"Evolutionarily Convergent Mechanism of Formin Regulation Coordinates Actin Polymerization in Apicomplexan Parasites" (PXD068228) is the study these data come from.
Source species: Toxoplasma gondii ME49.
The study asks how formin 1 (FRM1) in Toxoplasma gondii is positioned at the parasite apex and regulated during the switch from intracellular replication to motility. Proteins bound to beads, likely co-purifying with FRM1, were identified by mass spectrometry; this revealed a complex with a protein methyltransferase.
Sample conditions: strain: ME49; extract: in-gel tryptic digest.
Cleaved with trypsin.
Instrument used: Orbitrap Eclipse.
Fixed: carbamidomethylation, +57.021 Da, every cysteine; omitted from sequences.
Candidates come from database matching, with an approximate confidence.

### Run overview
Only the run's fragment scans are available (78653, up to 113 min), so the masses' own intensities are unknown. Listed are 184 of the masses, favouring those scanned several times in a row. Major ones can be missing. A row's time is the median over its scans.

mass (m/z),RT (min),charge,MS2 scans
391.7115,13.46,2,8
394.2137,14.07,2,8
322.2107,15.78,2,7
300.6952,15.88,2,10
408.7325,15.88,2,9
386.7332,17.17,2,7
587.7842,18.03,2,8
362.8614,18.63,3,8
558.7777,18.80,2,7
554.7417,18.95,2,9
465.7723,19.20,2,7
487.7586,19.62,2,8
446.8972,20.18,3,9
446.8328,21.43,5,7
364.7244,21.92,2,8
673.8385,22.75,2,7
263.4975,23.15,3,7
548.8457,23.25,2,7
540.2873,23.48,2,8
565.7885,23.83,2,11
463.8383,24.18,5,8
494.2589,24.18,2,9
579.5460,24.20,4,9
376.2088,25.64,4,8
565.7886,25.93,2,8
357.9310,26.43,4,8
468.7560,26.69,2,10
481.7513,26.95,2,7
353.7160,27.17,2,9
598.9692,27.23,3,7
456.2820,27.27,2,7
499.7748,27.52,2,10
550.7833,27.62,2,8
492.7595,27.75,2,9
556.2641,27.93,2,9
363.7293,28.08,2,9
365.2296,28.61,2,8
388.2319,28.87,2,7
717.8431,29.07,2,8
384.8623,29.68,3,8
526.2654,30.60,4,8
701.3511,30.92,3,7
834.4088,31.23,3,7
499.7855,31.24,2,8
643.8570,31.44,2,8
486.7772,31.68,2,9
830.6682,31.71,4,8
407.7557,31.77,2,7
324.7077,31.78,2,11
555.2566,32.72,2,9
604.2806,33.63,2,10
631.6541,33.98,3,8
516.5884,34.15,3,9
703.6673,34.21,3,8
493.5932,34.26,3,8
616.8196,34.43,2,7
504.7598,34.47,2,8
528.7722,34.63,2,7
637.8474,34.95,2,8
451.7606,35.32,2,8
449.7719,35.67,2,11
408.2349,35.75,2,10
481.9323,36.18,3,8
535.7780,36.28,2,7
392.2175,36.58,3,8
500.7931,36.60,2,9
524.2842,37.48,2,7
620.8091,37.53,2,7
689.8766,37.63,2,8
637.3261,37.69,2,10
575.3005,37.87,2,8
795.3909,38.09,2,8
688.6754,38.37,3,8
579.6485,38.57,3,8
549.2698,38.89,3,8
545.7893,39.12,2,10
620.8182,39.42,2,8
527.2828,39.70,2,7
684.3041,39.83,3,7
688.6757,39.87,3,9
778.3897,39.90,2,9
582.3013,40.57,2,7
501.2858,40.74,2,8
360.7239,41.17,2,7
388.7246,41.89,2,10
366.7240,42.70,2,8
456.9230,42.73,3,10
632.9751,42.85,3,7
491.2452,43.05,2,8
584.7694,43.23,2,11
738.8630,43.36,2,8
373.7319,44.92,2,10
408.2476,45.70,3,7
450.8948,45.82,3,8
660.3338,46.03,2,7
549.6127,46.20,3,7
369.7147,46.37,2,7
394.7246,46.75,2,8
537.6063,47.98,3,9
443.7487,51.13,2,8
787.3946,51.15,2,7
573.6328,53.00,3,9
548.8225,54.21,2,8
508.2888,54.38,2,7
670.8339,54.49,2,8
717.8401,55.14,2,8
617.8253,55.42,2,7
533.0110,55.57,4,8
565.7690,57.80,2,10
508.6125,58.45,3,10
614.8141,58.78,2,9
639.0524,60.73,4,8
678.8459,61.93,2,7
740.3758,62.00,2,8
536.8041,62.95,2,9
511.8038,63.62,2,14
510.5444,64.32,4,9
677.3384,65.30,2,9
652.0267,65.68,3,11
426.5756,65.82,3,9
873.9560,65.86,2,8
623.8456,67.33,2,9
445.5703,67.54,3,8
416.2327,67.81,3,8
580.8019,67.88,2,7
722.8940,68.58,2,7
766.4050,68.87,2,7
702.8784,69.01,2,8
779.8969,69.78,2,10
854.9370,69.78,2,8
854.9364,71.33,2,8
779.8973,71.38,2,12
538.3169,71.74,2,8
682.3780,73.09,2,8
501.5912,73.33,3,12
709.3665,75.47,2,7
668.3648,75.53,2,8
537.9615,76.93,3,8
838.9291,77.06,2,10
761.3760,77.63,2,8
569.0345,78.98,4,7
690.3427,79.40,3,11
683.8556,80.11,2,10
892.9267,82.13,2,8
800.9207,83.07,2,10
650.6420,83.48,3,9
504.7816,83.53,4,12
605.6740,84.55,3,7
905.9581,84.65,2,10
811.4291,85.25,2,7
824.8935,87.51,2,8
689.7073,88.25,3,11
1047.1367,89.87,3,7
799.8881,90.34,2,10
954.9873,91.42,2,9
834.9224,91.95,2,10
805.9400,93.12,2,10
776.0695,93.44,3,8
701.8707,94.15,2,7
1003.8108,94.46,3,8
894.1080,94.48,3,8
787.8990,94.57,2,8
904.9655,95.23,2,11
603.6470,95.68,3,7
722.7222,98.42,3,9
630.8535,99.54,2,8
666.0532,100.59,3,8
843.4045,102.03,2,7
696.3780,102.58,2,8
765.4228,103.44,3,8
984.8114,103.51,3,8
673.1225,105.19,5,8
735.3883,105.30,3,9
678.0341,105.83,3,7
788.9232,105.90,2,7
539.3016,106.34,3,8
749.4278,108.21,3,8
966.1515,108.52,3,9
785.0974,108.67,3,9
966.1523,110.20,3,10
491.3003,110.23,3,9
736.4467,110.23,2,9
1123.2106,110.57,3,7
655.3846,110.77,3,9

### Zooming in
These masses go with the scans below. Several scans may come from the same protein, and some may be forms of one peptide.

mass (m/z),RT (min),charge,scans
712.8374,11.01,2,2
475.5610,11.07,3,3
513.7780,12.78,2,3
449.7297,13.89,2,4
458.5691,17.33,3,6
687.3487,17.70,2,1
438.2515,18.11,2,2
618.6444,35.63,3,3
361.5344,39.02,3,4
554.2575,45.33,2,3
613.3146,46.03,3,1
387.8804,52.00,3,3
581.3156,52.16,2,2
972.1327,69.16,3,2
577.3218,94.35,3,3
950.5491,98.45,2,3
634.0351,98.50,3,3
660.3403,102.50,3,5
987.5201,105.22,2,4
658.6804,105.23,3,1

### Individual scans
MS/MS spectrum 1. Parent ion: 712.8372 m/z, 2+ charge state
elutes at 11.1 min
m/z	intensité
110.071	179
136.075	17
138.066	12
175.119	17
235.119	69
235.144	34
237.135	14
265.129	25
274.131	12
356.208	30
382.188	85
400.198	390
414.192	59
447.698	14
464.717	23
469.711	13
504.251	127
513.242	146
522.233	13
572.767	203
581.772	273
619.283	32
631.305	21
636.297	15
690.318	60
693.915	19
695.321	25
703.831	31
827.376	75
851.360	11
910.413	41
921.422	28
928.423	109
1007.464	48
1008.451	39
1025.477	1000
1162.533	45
Best candidate: YVHPTHADSNQR
Estimated confidence: secure, 99%
From: Glucose-6-phosphate 1-dehydrogenase (TGME49_278830, A0A125YW58)
Labelled peaks: y1 = 175.119, y4 = 504.251, y5 = 619.283, y6 = 690.318, y7 = 827.376, y7^2+ = 414.192, y8 = 928.423, y8^2+ = 464.717, y9 = 1025.477, y9^2+ = 513.242, y10 = 1162.533, y10^2+ = 581.772, y11^2+ = 631.305, b3 = 400.198, b8 = 921.422, b9 = 1008.451, y8-H2O = 910.413, y9-H2O = 1007.464, y10-H2O^2+ = 572.767, b3-H2O = 382.188, a2 = 235.144, precursor-H2O^2+ = 703.831, int. HP = 235.119, int. VH = 237.135, int. PTHAD = 522.233, Imm-H = 110.071, Imm-Y = 136.075

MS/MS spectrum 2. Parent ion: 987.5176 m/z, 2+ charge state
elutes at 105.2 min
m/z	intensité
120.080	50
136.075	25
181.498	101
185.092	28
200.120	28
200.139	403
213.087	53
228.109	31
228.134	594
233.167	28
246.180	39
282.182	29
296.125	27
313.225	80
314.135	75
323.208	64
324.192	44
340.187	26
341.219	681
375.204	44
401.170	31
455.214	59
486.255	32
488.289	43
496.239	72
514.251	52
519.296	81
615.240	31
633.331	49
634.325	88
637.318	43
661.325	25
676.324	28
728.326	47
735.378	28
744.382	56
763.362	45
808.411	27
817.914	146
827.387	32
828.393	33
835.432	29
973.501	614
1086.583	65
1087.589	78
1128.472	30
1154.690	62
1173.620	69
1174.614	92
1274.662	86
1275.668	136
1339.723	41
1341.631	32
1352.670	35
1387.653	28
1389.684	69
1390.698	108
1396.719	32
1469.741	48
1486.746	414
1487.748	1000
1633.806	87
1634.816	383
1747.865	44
Best candidate: NLIFPDTSLPLEDCIVK
Estimated confidence: secure, 99%
From: Glucose-6-phosphate 1-dehydrogenase (TGME49_278830, A0A125YW58)
Labelled peaks: y2 = 246.180, y4 = 519.296, y5 = 634.325, y6 = 763.362, y8 = 973.501, y9 = 1086.583, y10 = 1173.620, y11 = 1274.662, y12 = 1389.684, y13 = 1486.746, y14 = 1633.806, b2 = 228.134, b3 = 341.219, b4 = 488.289, y13-NH3 = 1469.741, y14-H2O^2+ = 808.411, b3-H2O = 323.208, b3-NH3 = 324.192, a2 = 200.139, a3 = 313.225, int. PD-CO = 185.092, int. PD = 213.087, int. PDT-H2O = 296.125, int. PDT = 314.135, int. PLE = 340.187, int. PDTS = 401.170, int. PLED = 455.214, int. PDTSL = 514.251, int. PLEDC = 615.240, int. PLEDCI = 728.326, Imm-F = 120.080, y9 13C = 1087.589, y10 13C = 1174.614, y12 13C = 1390.698

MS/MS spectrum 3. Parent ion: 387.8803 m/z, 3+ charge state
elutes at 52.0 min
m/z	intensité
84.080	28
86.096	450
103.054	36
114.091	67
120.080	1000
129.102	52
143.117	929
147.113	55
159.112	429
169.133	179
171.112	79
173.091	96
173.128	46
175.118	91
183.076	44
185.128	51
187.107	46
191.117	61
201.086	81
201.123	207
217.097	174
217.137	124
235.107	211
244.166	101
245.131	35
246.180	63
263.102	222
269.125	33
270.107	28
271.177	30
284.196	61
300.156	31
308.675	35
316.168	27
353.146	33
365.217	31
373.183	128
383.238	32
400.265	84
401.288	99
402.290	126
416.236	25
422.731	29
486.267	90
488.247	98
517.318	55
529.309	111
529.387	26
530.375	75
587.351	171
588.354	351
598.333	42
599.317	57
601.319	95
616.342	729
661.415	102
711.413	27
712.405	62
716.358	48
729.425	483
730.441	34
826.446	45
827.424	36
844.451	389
Best candidate: GIFDLSERPK
Estimated confidence: secure, 99%
From: Glucose-6-phosphate 1-dehydrogenase (TGME49_278830, A0A125YW58)
Labelled peaks: y1 = 147.113, y2 = 244.166, y3 = 400.265, y4 = 529.309, y5 = 616.342, y5^2+ = 308.675, y6 = 729.425, y6^2+ = 365.217, y7 = 844.451, y7^2+ = 422.731, b2 = 171.112, y1-H2O = 129.102, y3-NH3 = 383.238, y5-H2O = 598.333, y5-NH3 = 599.317, y6-H2O = 711.413, y6-NH3 = 712.405, y7-H2O = 826.446, y7-NH3 = 827.424, a2 = 143.117, int. LS-CO = 173.128, int. LS = 201.123, int. FD-CO = 235.107, int. FD = 263.102, int. SER = 373.183, int. LSER = 486.267, Imm-K-NH3 = 84.080, Imm-L/I = 86.096, Imm-F = 120.080

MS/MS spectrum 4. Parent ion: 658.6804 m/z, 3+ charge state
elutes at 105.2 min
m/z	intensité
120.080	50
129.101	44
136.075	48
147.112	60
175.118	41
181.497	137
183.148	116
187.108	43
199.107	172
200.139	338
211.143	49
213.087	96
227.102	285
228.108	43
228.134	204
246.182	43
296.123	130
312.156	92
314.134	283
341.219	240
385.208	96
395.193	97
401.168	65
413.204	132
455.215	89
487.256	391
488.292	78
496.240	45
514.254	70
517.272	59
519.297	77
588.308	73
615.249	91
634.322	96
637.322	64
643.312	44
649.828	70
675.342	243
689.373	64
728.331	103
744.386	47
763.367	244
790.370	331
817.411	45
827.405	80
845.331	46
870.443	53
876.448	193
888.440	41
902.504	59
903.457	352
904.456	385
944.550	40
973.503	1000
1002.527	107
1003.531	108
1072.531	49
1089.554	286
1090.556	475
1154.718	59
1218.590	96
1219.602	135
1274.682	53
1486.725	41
The same neutral mass as scan 2, at another charge and at about the same time. Shared peaks include that scan's b3, b4, y2, y4, y5, y6, y8 and y11.
Best candidate: NLIFPDTSLPLEDCIVK
Estimated confidence: secure, 99%
From: Glucose-6-phosphate 1-dehydrogenase (TGME49_278830, A0A125YW58)
Labelled peaks: y1 = 147.112, y2 = 246.182, y4 = 519.297, y5 = 634.322, y6 = 763.367, y7 = 876.448, y8 = 973.503, y8^2+ = 487.256, y11 = 1274.682, y14^2+ = 817.411, b2 = 228.134, b3 = 341.219, b4 = 488.292, b8 = 888.440, y1-H2O = 129.101, b8-H2O = 870.443, a2 = 200.139, int. PDT-H2O = 296.123, int. PDT = 314.134, int. PDTS = 401.168, int. PLED = 455.215, int. PDTSL = 514.254, int. PLEDCI = 728.331, Imm-F = 120.080

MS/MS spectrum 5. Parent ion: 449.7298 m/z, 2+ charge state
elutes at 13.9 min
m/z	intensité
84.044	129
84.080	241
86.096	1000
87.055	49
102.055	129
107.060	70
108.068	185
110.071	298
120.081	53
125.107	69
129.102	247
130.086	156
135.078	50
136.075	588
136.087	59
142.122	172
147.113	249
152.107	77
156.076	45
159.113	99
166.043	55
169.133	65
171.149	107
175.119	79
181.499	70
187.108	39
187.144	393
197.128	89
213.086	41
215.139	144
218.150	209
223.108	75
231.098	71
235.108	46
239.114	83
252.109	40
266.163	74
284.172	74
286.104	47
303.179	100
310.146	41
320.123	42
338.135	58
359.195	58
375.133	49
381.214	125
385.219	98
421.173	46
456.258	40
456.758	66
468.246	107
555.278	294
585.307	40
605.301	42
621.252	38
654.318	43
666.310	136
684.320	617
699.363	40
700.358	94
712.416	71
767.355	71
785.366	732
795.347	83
Best candidate: LTESSYAK
Estimated confidence: secure, 99%
From: Glucose-6-phosphate 1-dehydrogenase (TGME49_278830, A0A125YW58)
Labelled peaks: y1 = 147.113, y2 = 218.150, y3 = 381.214, y4 = 468.246, y5 = 555.278, y6 = 684.320, y7 = 785.366, b2 = 215.139, y1-H2O = 129.102, y1-NH3 = 130.086, y6-H2O = 666.310, y7-H2O = 767.355, b2-H2O = 197.128, a2 = 187.144, int. TE-H2O = 213.086, int. TE = 231.098, int. YA = 235.108, int. SSY-H2O = 320.123, int. SSY = 338.135, Imm-E-H2O = 84.044, Imm-K-NH3 = 84.080, Imm-L/I = 86.096, Imm-E = 102.055, Imm-Y = 136.075

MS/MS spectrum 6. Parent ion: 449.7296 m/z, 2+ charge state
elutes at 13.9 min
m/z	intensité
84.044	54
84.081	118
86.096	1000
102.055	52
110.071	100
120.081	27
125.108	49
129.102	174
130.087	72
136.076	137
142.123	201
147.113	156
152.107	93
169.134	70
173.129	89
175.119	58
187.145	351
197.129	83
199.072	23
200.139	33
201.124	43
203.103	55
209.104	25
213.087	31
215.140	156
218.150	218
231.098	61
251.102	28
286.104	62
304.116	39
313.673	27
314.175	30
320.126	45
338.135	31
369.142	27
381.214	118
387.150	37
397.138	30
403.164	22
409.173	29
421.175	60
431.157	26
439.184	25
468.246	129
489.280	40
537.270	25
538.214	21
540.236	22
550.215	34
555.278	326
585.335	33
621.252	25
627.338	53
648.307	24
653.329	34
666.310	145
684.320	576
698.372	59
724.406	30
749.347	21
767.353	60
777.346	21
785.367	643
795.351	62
The same precursor as scan 5 and at about the same time. Shared peaks include scan 5's b2, y1, y2, y3, y4, y5, y6 and y7.
Best candidate: LTESSYAK
Estimated confidence: secure, 99%
From: Glucose-6-phosphate 1-dehydrogenase (TGME49_278830, A0A125YW58)
Labelled peaks: y1 = 147.113, y2 = 218.150, y3 = 381.214, y4 = 468.246, y5 = 555.278, y6 = 684.320, y7 = 785.367, b2 = 215.140, y1-H2O = 129.102, y1-NH3 = 130.087, y2-H2O = 200.139, y2-NH3 = 201.124, y5-H2O = 537.270, y6-H2O = 666.310, y7-H2O = 767.353, b2-H2O = 197.129, a2 = 187.145, int. TE-CO = 203.103, int. TE-H2O = 213.087, int. TE = 231.098, int. SY = 251.102, int. ESS-H2O = 286.104, int. ESS = 304.116, int. SSY-H2O = 320.126, int. SSY = 338.135, int. SSYA = 409.173, Imm-E-H2O = 84.044, Imm-K-NH3 = 84.081, Imm-L/I = 86.096, Imm-E = 102.055, Imm-Y = 136.076

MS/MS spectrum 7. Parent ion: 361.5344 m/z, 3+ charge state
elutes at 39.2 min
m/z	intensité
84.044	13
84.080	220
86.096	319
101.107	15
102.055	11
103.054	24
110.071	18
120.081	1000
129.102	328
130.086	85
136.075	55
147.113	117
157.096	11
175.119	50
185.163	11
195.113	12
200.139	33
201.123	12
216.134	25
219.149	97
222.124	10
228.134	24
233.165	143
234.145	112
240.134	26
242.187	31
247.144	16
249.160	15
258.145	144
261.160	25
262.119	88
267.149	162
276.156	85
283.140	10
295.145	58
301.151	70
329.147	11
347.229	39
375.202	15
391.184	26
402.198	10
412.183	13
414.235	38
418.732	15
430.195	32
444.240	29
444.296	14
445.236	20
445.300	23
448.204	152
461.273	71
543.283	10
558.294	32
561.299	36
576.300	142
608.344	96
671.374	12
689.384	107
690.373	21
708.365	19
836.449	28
Best candidate: VFFLKGDEK
Estimated confidence: secure, 99%
From: Glucose-6-phosphate 1-dehydrogenase (TGME49_278830, A0A125YW58)
Labelled peaks: y1 = 147.113, y2 = 276.156, y3 = 391.184, y4 = 448.204, y5 = 576.300, y6 = 689.384, y7 = 836.449, y7^2+ = 418.732, b2 = 247.144, y1-H2O = 129.102, y1-NH3 = 130.086, y2-H2O = 258.145, y4-H2O = 430.195, y5-H2O = 558.294, y6-H2O = 671.374, a2 = 219.149, int. FL-CO = 233.165, int. LK = 242.187, int. FL = 261.160, int. FF-CO = 267.149, int. FF = 295.145, int. KGD = 301.151, int. LKGD = 414.235, Imm-E-H2O = 84.044, Imm-K-NH3 = 84.080, Imm-L/I = 86.096, Imm-K = 101.107, Imm-E = 102.055, Imm-F = 120.081

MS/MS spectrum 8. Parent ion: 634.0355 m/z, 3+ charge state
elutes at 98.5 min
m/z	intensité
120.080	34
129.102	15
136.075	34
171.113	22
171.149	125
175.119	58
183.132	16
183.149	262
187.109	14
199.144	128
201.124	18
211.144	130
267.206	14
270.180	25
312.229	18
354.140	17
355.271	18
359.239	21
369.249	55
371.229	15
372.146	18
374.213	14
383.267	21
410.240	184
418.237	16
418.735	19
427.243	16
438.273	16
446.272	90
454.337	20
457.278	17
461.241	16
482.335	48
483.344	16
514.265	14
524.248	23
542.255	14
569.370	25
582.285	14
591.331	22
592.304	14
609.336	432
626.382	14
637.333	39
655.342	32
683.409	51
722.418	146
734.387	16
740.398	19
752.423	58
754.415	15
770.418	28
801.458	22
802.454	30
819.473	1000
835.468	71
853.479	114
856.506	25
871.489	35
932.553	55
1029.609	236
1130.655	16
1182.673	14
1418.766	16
Best candidate: VVIGLSGGSTPLPIYSALR
Estimated confidence: secure, 99%
From: Glucose-6-phosphate 1-dehydrogenase (TGME49_278830, A0A125YW58)
Labelled peaks: y1 = 175.119, y3 = 359.239, y4 = 446.272, y5 = 609.336, y6 = 722.418, y7 = 819.473, y7^2+ = 410.240, y8 = 932.553, y9 = 1029.609, y10 = 1130.655, y14 = 1418.766, b2 = 199.144, b3 = 312.229, b4 = 369.249, b5 = 482.335, b6 = 569.370, b7 = 626.382, b8 = 683.409, b10 = 871.489, y5-H2O = 591.331, y5-NH3 = 592.304, y7-H2O = 801.458, y7-NH3 = 802.454, b10-H2O = 853.479, a2 = 171.149, a5 = 454.337, int. IG = 171.113, int. PL-CO = 183.149, int. LS = 201.124, int. PL = 211.144, int. VIG = 270.180, int. IGLS = 371.229, int. VIGL = 383.267, int. PIYS = 461.241, Imm-Y = 136.075

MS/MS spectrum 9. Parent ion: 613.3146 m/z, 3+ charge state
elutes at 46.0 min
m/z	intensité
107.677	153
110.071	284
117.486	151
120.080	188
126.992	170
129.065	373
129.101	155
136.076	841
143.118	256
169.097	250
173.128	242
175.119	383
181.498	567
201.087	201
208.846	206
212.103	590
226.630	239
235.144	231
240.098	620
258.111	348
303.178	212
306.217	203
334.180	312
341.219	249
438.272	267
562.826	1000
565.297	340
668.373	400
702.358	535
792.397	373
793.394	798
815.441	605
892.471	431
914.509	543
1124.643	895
Best candidate: EQMNPNPIVLHTTTSR
Estimated confidence: secure, 99%
From: Glucose-6-phosphate 1-dehydrogenase (TGME49_278830, A0A125YW58)
Labelled peaks: y1 = 175.119, y5 = 565.297, y6 = 702.358, y7 = 815.441, y8 = 914.509, y10 = 1124.643, y10^2+ = 562.826, y12^2+ = 668.373, b2 = 258.111, b2-H2O = 240.098, int. NP = 212.103, Imm-H = 110.071

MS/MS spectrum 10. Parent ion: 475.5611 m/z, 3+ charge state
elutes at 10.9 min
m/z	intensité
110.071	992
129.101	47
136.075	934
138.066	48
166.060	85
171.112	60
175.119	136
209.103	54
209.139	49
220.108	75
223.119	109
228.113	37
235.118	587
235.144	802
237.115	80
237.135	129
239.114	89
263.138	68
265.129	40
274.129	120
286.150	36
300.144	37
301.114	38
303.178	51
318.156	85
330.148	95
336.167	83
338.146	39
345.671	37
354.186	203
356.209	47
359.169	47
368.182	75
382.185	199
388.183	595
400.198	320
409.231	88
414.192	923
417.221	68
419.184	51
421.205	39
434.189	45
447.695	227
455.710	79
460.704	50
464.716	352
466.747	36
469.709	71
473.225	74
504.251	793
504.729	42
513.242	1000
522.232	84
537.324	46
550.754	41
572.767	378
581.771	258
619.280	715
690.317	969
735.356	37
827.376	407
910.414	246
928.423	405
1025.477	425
The same neutral mass as scan 1, at another charge and at about the same time. Recurring here: that scan's y6, y7, y7^2+, y8, y8^2+, y9, y9^2+ and y10^2+.
Best candidate: YVHPTHADSNQR
Estimated confidence: secure, 99%
From: Glucose-6-phosphate 1-dehydrogenase (TGME49_278830, A0A125YW58)
Labelled peaks: y1 = 175.119, y2 = 303.178, y3 = 417.221, y4 = 504.251, y5 = 619.280, y6 = 690.317, y7 = 827.376, y7^2+ = 414.192, y8 = 928.423, y8^2+ = 464.716, y9 = 1025.477, y9^2+ = 513.242, y10^2+ = 581.771, y10^3+ = 388.183, y11^3+ = 421.205, b2 = 263.138, b3 = 400.198, b6 = 735.356, b6^2+ = 368.182, b9^2+ = 504.729, y2-NH3 = 286.150, y8-H2O = 910.414, y8-H2O^2+ = 455.710, y10-H2O^2+ = 572.767, b3-H2O = 382.185, a2 = 235.144, int. HA = 209.103, int. VH-CO = 209.139, int. HP = 235.118, int. VH = 237.135, int. TH = 239.114, int. HPT-H2O = 318.156, int. HPT = 336.167, int. HPTH = 473.225, int. PTHAD = 522.232, Imm-H = 110.071, Imm-Y = 136.075

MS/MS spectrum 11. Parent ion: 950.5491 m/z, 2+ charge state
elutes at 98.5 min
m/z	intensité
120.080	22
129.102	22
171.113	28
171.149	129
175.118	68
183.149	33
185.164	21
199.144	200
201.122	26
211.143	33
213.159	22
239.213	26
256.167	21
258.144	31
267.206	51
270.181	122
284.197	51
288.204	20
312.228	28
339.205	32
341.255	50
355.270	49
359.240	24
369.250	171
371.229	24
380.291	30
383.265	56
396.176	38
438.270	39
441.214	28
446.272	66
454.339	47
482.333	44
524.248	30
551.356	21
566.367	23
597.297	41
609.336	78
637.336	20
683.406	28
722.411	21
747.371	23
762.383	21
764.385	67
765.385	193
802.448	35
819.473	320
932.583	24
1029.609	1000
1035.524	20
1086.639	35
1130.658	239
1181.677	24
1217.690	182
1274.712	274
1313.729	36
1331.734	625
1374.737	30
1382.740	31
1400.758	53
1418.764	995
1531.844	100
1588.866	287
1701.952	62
Same neutral mass as scan 8, at another charge and at about the same time. Shared peaks include scan 8's y1, y3, y4, y5, y7, y9, y10 and y14.
Best candidate: VVIGLSGGSTPLPIYSALR
Estimated confidence: secure, 99%
From: Glucose-6-phosphate 1-dehydrogenase (TGME49_278830, A0A125YW58)
Labelled peaks: y1 = 175.118, y2 = 288.204, y3 = 359.240, y4 = 446.272, y5 = 609.336, y7 = 819.473, y9 = 1029.609, y10 = 1130.658, y11 = 1217.690, y12 = 1274.712, y13 = 1331.734, y14 = 1418.764, y15 = 1531.844, y16 = 1588.866, y17 = 1701.952, b2 = 199.144, b3 = 312.228, b4 = 369.250, b5 = 482.333, b8 = 683.406, y7-NH3 = 802.448, y13-H2O = 1313.729, y14-H2O = 1400.758, b6-H2O = 551.356, a2 = 171.149, a4 = 341.255, a5 = 454.339, int. IG = 171.113, int. PL-CO = 183.149, int. VI-CO = 185.164, int. LS = 201.122, int. PL = 211.143, int. VI = 213.159, int. GLS = 258.144, int. VIG = 270.181, int. IGL = 284.197, int. IGLS = 371.229, int. VIGL = 383.265

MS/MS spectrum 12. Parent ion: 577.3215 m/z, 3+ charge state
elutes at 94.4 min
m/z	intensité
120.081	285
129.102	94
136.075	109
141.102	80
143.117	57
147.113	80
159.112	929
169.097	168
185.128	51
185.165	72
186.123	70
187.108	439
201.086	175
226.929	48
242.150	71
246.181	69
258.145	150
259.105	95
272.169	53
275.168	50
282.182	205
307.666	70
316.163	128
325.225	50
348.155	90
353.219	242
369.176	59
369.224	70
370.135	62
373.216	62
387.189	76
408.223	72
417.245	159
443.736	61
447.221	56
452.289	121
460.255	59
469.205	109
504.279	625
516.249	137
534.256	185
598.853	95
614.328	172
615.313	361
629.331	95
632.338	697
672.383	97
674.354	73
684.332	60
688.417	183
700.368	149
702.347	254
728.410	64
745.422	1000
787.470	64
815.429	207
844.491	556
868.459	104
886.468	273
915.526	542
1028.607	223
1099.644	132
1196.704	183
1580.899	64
Best candidate: SVAEFPALAVLQSGNVK
Estimated confidence: secure, 99%
From: Glucose-6-phosphate 1-dehydrogenase (TGME49_278830, A0A125YW58)
Labelled peaks: y1 = 147.113, y2 = 246.181, y4 = 417.245, y5 = 504.279, y6 = 632.338, y7 = 745.422, y7^2+ = 373.216, y8 = 844.491, y9 = 915.526, y10 = 1028.607, y11 = 1099.644, y12 = 1196.704, y12^2+ = 598.853, y13^2+ = 672.383, b2 = 187.108, b3 = 258.145, b4 = 387.189, b5 = 534.256, b7 = 702.347, b8 = 815.429, b9 = 886.468, y1-H2O = 129.102, y6-H2O = 614.328, y6-NH3 = 615.313, y6-H2O^2+ = 307.666, b2-H2O = 169.097, b4-H2O = 369.176, b5-H2O = 516.249, b7-H2O = 684.332, b9-H2O = 868.459, a2 = 159.112, a7 = 674.354, int. AL = 185.128, int. AE = 201.086, int. LQ = 242.150, int. SGN = 259.105, int. PAL = 282.182, int. AEF = 348.155, int. PALA = 353.219, int. VAEF = 447.221, int. PALAV = 452.289, Imm-F = 120.081

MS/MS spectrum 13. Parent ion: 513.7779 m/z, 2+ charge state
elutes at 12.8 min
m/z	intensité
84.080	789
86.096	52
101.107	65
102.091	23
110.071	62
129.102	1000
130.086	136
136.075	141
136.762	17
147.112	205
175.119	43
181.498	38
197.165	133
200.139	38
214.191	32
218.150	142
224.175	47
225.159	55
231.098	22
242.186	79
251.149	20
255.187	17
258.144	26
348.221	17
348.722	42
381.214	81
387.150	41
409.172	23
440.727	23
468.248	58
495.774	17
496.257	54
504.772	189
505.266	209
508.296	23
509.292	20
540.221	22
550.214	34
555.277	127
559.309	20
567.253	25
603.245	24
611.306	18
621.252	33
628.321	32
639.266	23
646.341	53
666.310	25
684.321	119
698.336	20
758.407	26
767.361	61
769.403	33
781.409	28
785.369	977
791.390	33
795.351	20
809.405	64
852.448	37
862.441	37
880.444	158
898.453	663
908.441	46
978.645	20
Compared with scan 5, this peptide measures about 128.10 Da heavier. Recurring here: that scan's y1, y2, y3, y4, y5, y6 and y7.
Best candidate: KLTESSYAK
Estimated confidence: secure, 99%
From: Glucose-6-phosphate 1-dehydrogenase (TGME49_278830, A0A125YW58)
Labelled peaks: y1 = 147.112, y2 = 218.150, y3 = 381.214, y4 = 468.248, y5 = 555.277, y6 = 684.321, y7 = 785.369, y8 = 898.453, b2 = 242.186, b5 = 559.309, b6 = 646.341, b7 = 809.405, b8 = 880.444, b8^2+ = 440.727, y1-H2O = 129.102, y1-NH3 = 130.086, y2-H2O = 200.139, y6-H2O = 666.310, y7-H2O = 767.361, b2-H2O = 224.175, b2-NH3 = 225.159, b7-H2O = 791.390, a1 = 101.107, a2 = 214.191, a7 = 781.409, a8 = 852.448, precursor-H2O^2+ = 504.772, precursor-NH3^2+ = 505.266, int. TE = 231.098, int. SSYA = 409.172, Imm-K-NH3 = 84.080, Imm-L/I = 86.096, Imm-Y = 136.075

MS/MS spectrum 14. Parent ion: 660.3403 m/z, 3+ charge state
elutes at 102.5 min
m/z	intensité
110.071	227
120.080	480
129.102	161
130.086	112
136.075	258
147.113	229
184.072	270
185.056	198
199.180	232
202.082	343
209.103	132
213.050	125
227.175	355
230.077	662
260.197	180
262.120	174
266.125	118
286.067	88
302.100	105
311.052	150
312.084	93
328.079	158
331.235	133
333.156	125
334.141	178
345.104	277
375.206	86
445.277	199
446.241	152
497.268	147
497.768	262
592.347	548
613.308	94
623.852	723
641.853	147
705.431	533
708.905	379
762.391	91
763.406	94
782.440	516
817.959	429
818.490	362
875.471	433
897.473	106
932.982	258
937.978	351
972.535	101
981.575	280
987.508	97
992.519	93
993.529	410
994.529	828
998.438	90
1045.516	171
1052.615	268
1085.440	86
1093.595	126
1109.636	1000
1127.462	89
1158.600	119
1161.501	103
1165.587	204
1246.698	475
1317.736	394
Best candidate: NDDAFVAHGAYLLFNAIK
Estimated confidence: secure, 99%
From: Glucose-6-phosphate 1-dehydrogenase (TGME49_278830, A0A125YW58)
Labelled peaks: y1 = 147.113, y2 = 260.197, y3 = 331.235, y4 = 445.277, y5 = 592.347, y6 = 705.431, y8 = 981.575, y9 = 1052.615, y10 = 1109.636, y11 = 1246.698, y11^2+ = 623.852, y12 = 1317.736, y13^2+ = 708.905, y14^2+ = 782.440, y15^2+ = 817.959, y16^2+ = 875.471, y17^2+ = 932.982, b2 = 230.077, b3 = 345.104, b10 = 998.438, b11 = 1161.501, y1-H2O = 129.102, y1-NH3 = 130.086, b2-NH3 = 213.050, b3-NH3 = 328.079, a2 = 202.082, int. LL-CO = 199.180, int. AH = 209.103, int. LL = 227.175, int. FN = 262.120, int. AHG = 266.125, int. DDA = 302.100, int. FNA = 333.156, int. DAF = 334.141, int. LFN = 375.206, int. LFNA = 446.241, Imm-H = 110.071, Imm-F = 120.080, Imm-Y = 136.075

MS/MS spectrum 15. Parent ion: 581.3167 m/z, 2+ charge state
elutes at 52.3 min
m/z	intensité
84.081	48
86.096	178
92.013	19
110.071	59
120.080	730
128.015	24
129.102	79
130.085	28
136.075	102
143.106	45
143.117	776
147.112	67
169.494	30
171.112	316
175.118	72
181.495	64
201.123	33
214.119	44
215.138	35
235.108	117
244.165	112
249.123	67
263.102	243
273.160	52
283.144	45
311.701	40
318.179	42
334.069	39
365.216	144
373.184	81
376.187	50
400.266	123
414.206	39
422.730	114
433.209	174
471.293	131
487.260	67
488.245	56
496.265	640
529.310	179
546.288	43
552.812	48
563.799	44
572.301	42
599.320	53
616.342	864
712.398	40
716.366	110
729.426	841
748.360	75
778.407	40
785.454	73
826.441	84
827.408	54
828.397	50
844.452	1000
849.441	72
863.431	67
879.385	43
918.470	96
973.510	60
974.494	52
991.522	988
Same neutral mass as scan 3, in a different charge state and at about the same time. Recurring here: that scan's y2, y3, y4, y5, y6, y6^2+, y7 and y7^2+.
Best candidate: GIFDLSERPK
Estimated confidence: secure, 99%
From: Glucose-6-phosphate 1-dehydrogenase (TGME49_278830, A0A125YW58)
Labelled peaks: y1 = 147.112, y2 = 244.165, y3 = 400.266, y4 = 529.310, y5 = 616.342, y6 = 729.426, y6^2+ = 365.216, y7 = 844.452, y7^2+ = 422.730, y8 = 991.522, y8^2+ = 496.265, y9^2+ = 552.812, b2 = 171.112, b3 = 318.179, b4 = 433.209, b5 = 546.288, b8 = 918.470, y1-H2O = 129.102, y1-NH3 = 130.085, y5-NH3 = 599.320, y6-NH3 = 712.398, y7-H2O = 826.441, y8-H2O = 973.510, y8-NH3 = 974.494, y8-H2O^2+ = 487.260, a2 = 143.117, int. LS = 201.123, int. FD-CO = 235.108, int. FD = 263.102, int. SER = 373.184, int. IFD = 376.187, Imm-K-NH3 = 84.081, Imm-L/I = 86.096, Imm-F = 120.080

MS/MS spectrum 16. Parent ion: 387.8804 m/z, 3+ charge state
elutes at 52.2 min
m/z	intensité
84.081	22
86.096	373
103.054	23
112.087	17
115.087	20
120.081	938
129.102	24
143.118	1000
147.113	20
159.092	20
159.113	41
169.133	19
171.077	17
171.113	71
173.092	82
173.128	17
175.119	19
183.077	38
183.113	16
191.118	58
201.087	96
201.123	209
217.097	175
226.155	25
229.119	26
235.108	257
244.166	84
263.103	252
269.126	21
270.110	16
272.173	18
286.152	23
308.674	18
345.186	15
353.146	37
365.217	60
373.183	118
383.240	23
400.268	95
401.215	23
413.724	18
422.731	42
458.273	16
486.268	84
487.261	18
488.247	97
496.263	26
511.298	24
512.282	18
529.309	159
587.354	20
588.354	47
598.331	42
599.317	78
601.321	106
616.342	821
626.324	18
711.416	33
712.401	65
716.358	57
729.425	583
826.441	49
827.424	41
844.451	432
The same precursor as scan 3 and at about the same time. Shared peaks include that scan's y3, y4, y5, y5^2+, y6, y6^2+, y7 and y7^2+.
Best candidate: GIFDLSERPK
Estimated confidence: secure, 99%
From: Glucose-6-phosphate 1-dehydrogenase (TGME49_278830, A0A125YW58)
Labelled peaks: y1 = 147.113, y2 = 244.166, y3 = 400.268, y4 = 529.309, y5 = 616.342, y5^2+ = 308.674, y6 = 729.425, y6^2+ = 365.217, y7 = 844.451, y7^2+ = 422.731, y8^2+ = 496.263, b2 = 171.113, y1-H2O = 129.102, y2-H2O = 226.155, y3-NH3 = 383.240, y4-H2O = 511.298, y4-NH3 = 512.282, y5-H2O = 598.331, y5-NH3 = 599.317, y6-H2O = 711.416, y6-NH3 = 712.401, y7-H2O = 826.441, y7-NH3 = 827.424, y7-H2O^2+ = 413.724, y8-H2O^2+ = 487.261, a2 = 143.118, int. LS-CO = 173.128, int. LS-H2O = 183.113, int. LS = 201.123, int. DL = 229.119, int. FD-CO = 235.108, int. FD = 263.103, int. ER = 286.152, int. SER = 373.183, int. LSER = 486.268, Imm-K-NH3 = 84.081, Imm-L/I = 86.096, Imm-R-NH3 = 112.087, Imm-F = 120.081

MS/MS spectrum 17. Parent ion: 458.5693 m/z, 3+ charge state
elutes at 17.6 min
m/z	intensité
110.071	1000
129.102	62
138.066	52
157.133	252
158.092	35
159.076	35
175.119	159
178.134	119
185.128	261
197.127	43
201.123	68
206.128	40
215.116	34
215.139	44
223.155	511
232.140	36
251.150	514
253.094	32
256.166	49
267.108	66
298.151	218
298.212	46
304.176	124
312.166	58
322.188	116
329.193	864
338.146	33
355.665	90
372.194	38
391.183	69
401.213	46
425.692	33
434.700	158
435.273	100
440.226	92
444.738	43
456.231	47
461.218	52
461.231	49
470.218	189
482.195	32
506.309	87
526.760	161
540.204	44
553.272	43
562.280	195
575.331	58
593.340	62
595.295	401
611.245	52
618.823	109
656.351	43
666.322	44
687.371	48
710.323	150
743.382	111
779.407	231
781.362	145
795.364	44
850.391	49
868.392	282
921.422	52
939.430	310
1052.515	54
Best candidate: HLALASADHEPGR
Estimated confidence: secure, 99%
From: Glucose-6-phosphate 1-dehydrogenase (TGME49_278830, A0A125YW58)
Labelled peaks: y1 = 175.119, y2 = 232.140, y3 = 329.193, y5 = 595.295, y5^2+ = 298.151, y6 = 710.323, y6^2+ = 355.665, y7 = 781.362, y7^2+ = 391.183, y8 = 868.392, y8^2+ = 434.700, y9 = 939.430, y9^2+ = 470.218, y10 = 1052.515, y10^2+ = 526.760, y11^2+ = 562.280, y12^2+ = 618.823, b2 = 251.150, b3 = 322.188, b4 = 435.273, b5 = 506.309, b6 = 593.340, b8 = 779.407, y1-NH3 = 158.092, y2-NH3 = 215.116, y3-NH3 = 312.166, y4-H2O = 440.226, y8-H2O^2+ = 425.692, y9-H2O = 921.422, y11-H2O^2+ = 553.272, b3-H2O = 304.176, b6-H2O = 575.331, a2 = 223.155, int. LA-CO = 157.133, int. AS = 159.076, int. LA = 185.128, int. DH = 253.094, int. ALA = 256.166, int. HE = 267.108, int. LAL = 298.212, Imm-H = 110.071

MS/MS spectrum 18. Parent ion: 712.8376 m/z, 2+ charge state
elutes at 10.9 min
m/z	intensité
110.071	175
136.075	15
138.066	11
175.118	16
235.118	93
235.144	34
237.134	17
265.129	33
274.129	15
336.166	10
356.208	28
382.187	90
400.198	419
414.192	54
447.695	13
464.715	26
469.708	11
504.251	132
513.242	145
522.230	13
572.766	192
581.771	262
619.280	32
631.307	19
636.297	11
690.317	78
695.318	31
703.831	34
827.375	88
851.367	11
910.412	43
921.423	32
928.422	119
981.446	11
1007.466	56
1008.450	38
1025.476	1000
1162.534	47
The same precursor as scan 1 and at about the same time. The peaks in common include that scan's y7^2+, y8, y8^2+, y9, y9^2+, y10, y10^2+ and y11^2+.
Best candidate: YVHPTHADSNQR
Estimated confidence: secure, 99%
From: Glucose-6-phosphate 1-dehydrogenase (TGME49_278830, A0A125YW58)
Labelled peaks: y1 = 175.118, y4 = 504.251, y5 = 619.280, y6 = 690.317, y7 = 827.375, y7^2+ = 414.192, y8 = 928.422, y8^2+ = 464.715, y9 = 1025.476, y9^2+ = 513.242, y10 = 1162.534, y10^2+ = 581.771, y11^2+ = 631.307, b3 = 400.198, b8 = 921.423, b9 = 1008.450, y8-H2O = 910.412, y9-H2O = 1007.466, y10-H2O^2+ = 572.766, b3-H2O = 382.187, a2 = 235.144, precursor-H2O^2+ = 703.831, int. HP = 235.118, int. VH = 237.134, int. HPT = 336.166, int. PTHAD = 522.230, Imm-H = 110.071, Imm-Y = 136.075

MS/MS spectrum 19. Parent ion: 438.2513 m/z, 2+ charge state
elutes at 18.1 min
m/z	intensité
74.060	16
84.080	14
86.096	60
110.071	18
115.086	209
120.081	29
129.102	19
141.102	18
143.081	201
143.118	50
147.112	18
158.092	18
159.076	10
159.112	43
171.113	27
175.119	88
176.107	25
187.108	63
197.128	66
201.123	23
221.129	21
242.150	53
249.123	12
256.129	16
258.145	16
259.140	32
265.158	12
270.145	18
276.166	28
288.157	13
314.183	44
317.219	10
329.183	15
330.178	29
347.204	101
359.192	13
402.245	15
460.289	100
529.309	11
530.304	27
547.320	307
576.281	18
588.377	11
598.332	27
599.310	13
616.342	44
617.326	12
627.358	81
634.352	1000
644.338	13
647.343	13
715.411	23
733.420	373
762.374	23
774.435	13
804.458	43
Best candidate: AAVSSLATR
Estimated confidence: secure, 99%
From: Glucose-6-phosphate 1-dehydrogenase (TGME49_278830, A0A125YW58)
Labelled peaks: y1 = 175.119, y2 = 276.166, y3 = 347.204, y4 = 460.289, y5 = 547.320, y6 = 634.352, y7 = 733.420, y8 = 804.458, b2 = 143.081, b3 = 242.150, b4 = 329.183, y1-NH3 = 158.092, y2-NH3 = 259.140, y3-NH3 = 330.178, y5-H2O = 529.309, y5-H2O^2+ = 265.158, y6-H2O = 616.342, y6-NH3 = 617.326, y7-H2O = 715.411, a2 = 115.086, int. AV-CO = 143.118, int. VS-CO = 159.112, int. AV = 171.113, int. VS = 187.108, int. SL = 201.123, int. AVS = 258.145, int. SSL-H2O = 270.145, int. SSL = 288.157, int. SSLA = 359.192, Imm-T = 74.060, Imm-L/I = 86.096

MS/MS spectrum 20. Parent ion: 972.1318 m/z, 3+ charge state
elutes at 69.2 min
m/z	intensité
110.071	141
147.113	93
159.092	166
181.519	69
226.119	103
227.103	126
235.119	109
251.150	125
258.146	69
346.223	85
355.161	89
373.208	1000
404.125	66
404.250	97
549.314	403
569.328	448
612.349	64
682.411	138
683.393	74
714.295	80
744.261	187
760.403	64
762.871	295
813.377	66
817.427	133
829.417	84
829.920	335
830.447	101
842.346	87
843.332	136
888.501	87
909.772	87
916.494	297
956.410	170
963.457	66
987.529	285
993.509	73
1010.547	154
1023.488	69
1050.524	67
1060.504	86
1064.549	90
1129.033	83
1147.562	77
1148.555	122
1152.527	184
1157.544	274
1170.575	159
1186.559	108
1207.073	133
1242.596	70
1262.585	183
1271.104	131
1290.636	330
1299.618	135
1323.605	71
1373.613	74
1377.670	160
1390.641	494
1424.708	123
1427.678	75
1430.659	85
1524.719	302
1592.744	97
Best candidate: HLLGQPNGVACDQPGAECGGDVLPVPEK
Estimated confidence: secure, 99%
From: Glucose-6-phosphate 1-dehydrogenase (TGME49_278830, A0A125YW58)
Labelled peaks: y1 = 147.113, y3 = 373.208, y5 = 569.328, y6 = 682.411, y10 = 1010.547, y11 = 1170.575, y12 = 1299.618, y14 = 1427.678, y15 = 1524.719, y15^2+ = 762.871, b2 = 251.150, b5 = 549.314, b7 = 760.403, b8 = 817.427, b9 = 916.494, b10 = 987.529, b11 = 1147.562, b12 = 1262.585, b13 = 1390.641, y2-H2O = 258.146, y10-NH3 = 993.509, y26-H2O^2+ = 1323.605, b3-H2O = 346.223, b13-NH3 = 1373.613, a9 = 888.501, int. QP = 226.119, int. PE = 227.103, int. PGAE = 355.161, int. CDQ = 404.125, Imm-H = 110.071
Likely interfering peptide: STWGAVGHGGLYHSQSPEAYFAHASGLK [z=3] - y4 = 404.250, y8 = 830.447, y10 = 1064.549, b12 = 1186.559, y12 = 1290.636, y13 = 1377.670

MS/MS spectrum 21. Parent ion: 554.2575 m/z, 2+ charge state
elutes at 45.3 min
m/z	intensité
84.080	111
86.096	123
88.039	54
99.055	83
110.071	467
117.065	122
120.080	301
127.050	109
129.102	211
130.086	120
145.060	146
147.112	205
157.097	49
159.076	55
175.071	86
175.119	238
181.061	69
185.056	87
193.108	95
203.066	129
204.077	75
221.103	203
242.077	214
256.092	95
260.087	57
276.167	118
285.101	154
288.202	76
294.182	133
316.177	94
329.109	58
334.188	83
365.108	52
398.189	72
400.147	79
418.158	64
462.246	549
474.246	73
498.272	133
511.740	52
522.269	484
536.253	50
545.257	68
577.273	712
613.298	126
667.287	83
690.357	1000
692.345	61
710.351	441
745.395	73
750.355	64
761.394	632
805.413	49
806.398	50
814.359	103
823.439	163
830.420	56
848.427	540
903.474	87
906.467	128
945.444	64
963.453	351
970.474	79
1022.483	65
Best candidate: GSDSALDWTR
Estimated confidence: secure, 99%
From: Glucose-6-phosphate 1-dehydrogenase (TGME49_278830, A0A125YW58)
Labelled peaks: y1 = 175.119, y2 = 276.167, y3 = 462.246, y4 = 577.273, y5 = 690.357, y6 = 761.394, y7 = 848.427, y8 = 963.453, b2 = 145.060, b3 = 260.087, b5 = 418.158, y7-H2O = 830.420, y8-H2O = 945.444, b2-H2O = 127.050, b3-H2O = 242.077, b4-H2O = 329.109, b5-H2O = 400.147, a2 = 117.065, precursor-H2O^2+ = 545.257, int. SA = 159.076, int. SD-CO = 175.071, int. SD-H2O = 185.056, int. SD = 203.066, Imm-L/I = 86.096, Imm-D = 88.039

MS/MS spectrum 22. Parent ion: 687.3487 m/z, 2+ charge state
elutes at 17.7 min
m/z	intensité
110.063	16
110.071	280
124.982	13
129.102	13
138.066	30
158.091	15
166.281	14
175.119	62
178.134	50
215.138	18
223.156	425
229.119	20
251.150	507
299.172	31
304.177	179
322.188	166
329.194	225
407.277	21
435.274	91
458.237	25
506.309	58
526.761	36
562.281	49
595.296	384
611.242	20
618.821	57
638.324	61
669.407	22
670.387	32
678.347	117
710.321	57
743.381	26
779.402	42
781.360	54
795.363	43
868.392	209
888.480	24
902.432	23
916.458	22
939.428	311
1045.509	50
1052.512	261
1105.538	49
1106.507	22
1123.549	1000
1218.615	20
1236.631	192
The same neutral mass as scan 17, in a different charge state and at about the same time. Shared peaks include scan 17's y6, y7, y8, y9, y10, y10^2+, y11^2+ and y12^2+.
Best candidate: HLALASADHEPGR
Estimated confidence: secure, 99%
From: Glucose-6-phosphate 1-dehydrogenase (TGME49_278830, A0A125YW58)
Labelled peaks: y1 = 175.119, y3 = 329.194, y4 = 458.237, y5 = 595.296, y6 = 710.321, y7 = 781.360, y8 = 868.392, y9 = 939.428, y10 = 1052.512, y10^2+ = 526.761, y11 = 1123.549, y11^2+ = 562.281, y12 = 1236.631, y12^2+ = 618.821, b2 = 251.150, b3 = 322.188, b4 = 435.274, b5 = 506.309, b8 = 779.402, b9 = 916.458, b10 = 1045.509, y1-NH3 = 158.091, y11-H2O = 1105.538, y12-H2O = 1218.615, b3-H2O = 304.177, a2 = 223.156, a4 = 407.277, precursor-H2O^2+ = 678.347, Imm-H = 110.071

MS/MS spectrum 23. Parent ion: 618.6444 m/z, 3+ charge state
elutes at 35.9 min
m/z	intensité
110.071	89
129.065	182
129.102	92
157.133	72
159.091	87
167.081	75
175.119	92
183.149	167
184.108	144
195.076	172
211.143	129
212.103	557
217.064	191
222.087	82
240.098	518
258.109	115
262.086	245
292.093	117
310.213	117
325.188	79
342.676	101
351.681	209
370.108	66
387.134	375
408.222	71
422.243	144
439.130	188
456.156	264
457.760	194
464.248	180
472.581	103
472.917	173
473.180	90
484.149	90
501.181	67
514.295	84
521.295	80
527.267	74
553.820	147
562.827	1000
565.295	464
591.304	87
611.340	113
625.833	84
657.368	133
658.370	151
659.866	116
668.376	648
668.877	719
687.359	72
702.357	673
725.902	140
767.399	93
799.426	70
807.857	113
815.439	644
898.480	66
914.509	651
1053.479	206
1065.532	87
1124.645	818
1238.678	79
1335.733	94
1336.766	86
Against scan 9, the neutral mass is about 15.99 Da heavier. The peaks in common include scan 9's y1, y5, y6, y7, y8, y10, y10^2+ and y12^2+.
Best candidate: EQM[Oxidation]NPNPIVLHTTTSR
Estimated confidence: secure, 99%
From: Glucose-6-phosphate 1-dehydrogenase (TGME49_278830, A0A125YW58)
Labelled peaks: y1 = 175.119, y4 = 464.248, y5 = 565.295, y6 = 702.357, y6^2+ = 351.681, y7 = 815.439, y7^2+ = 408.222, y8 = 914.509, y8^2+ = 457.760, y9^2+ = 514.295, y10 = 1124.645, y10^2+ = 562.827, y11 = 1238.678, y12 = 1335.733, y12^2+ = 668.376, b2 = 258.109, y6-H2O^2+ = 342.676, y10-H2O^2+ = 553.820, y11-NH3^2+ = 611.340, y12-NH3^2+ = 659.866, b2-H2O = 240.098, b3-H2O = 387.134, b4-H2O = 501.181, int. PI-CO = 183.149, int. NP-CO = 184.108, int. PI = 211.143, int. NP = 212.103, int. M[Oxidation]N = 262.086, int. PIV = 310.213, int. NPI = 325.188, int. PNPI = 422.243, int. M[Oxidation]NPN = 473.180, Imm-H = 110.071, y12^2+ 13C = 668.877

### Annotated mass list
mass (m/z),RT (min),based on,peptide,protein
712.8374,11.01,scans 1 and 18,YVHPTHADSNQR,Glucose-6-phosphate 1-dehydrogenase (A0A125YW58)
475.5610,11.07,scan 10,YVHPTHADSNQR,Glucose-6-phosphate 1-dehydrogenase (A0A125YW58)
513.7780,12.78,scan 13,KLTESSYAK,Glucose-6-phosphate 1-dehydrogenase (A0A125YW58)
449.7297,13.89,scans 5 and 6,LTESSYAK,Glucose-6-phosphate 1-dehydrogenase (A0A125YW58)
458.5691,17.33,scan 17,HLALASADHEPGR,Glucose-6-phosphate 1-dehydrogenase (A0A125YW58)
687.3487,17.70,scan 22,HLALASADHEPGR,Glucose-6-phosphate 1-dehydrogenase (A0A125YW58)
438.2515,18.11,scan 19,AAVSSLATR,Glucose-6-phosphate 1-dehydrogenase (A0A125YW58)
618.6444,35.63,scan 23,EQM[Oxidation]NPNPIVLHTTTSR,Glucose-6-phosphate 1-dehydrogenase (A0A125YW58)
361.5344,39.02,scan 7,VFFLKGDEK,Glucose-6-phosphate 1-dehydrogenase (A0A125YW58)
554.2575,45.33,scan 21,GSDSALDWTR,Glucose-6-phosphate 1-dehydrogenase (A0A125YW58)
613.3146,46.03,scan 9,EQMNPNPIVLHTTTSR,Glucose-6-phosphate 1-dehydrogenase (A0A125YW58)
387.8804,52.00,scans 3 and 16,GIFDLSERPK,Glucose-6-phosphate 1-dehydrogenase (A0A125YW58)
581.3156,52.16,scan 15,GIFDLSERPK,Glucose-6-phosphate 1-dehydrogenase (A0A125YW58)
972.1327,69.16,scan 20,HLLGQPNGVACDQPGAECGGDVLPVPEK,Glucose-6-phosphate 1-dehydrogenase (A0A125YW58)
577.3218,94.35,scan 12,SVAEFPALAVLQSGNVK,Glucose-6-phosphate 1-dehydrogenase (A0A125YW58)
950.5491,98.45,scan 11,VVIGLSGGSTPLPIYSALR,Glucose-6-phosphate 1-dehydrogenase (A0A125YW58)
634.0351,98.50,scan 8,VVIGLSGGSTPLPIYSALR,Glucose-6-phosphate 1-dehydrogenase (A0A125YW58)
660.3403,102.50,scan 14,NDDAFVAHGAYLLFNAIK,Glucose-6-phosphate 1-dehydrogenase (A0A125YW58)
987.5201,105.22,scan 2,NLIFPDTSLPLEDCIVK,Glucose-6-phosphate 1-dehydrogenase (A0A125YW58)
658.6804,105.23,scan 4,NLIFPDTSLPLEDCIVK,Glucose-6-phosphate 1-dehydrogenase (A0A125YW58)

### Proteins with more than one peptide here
- Scans 1, 2, 3, 4, 5, 6, 7, 8, 9, 10, 11, 12, 13, 14, 15, 16, 17, 18, 19, 20, 21, 22 and 23: 14 peptides of Glucose-6-phosphate 1-dehydrogenase (TGME49_278830, A0A125YW58). These scans cover residues 53-71, 77-94, 96-136, 158-167, 177-188, 193-237, 279-294, 315-323 and 338-354 of its 878 residues.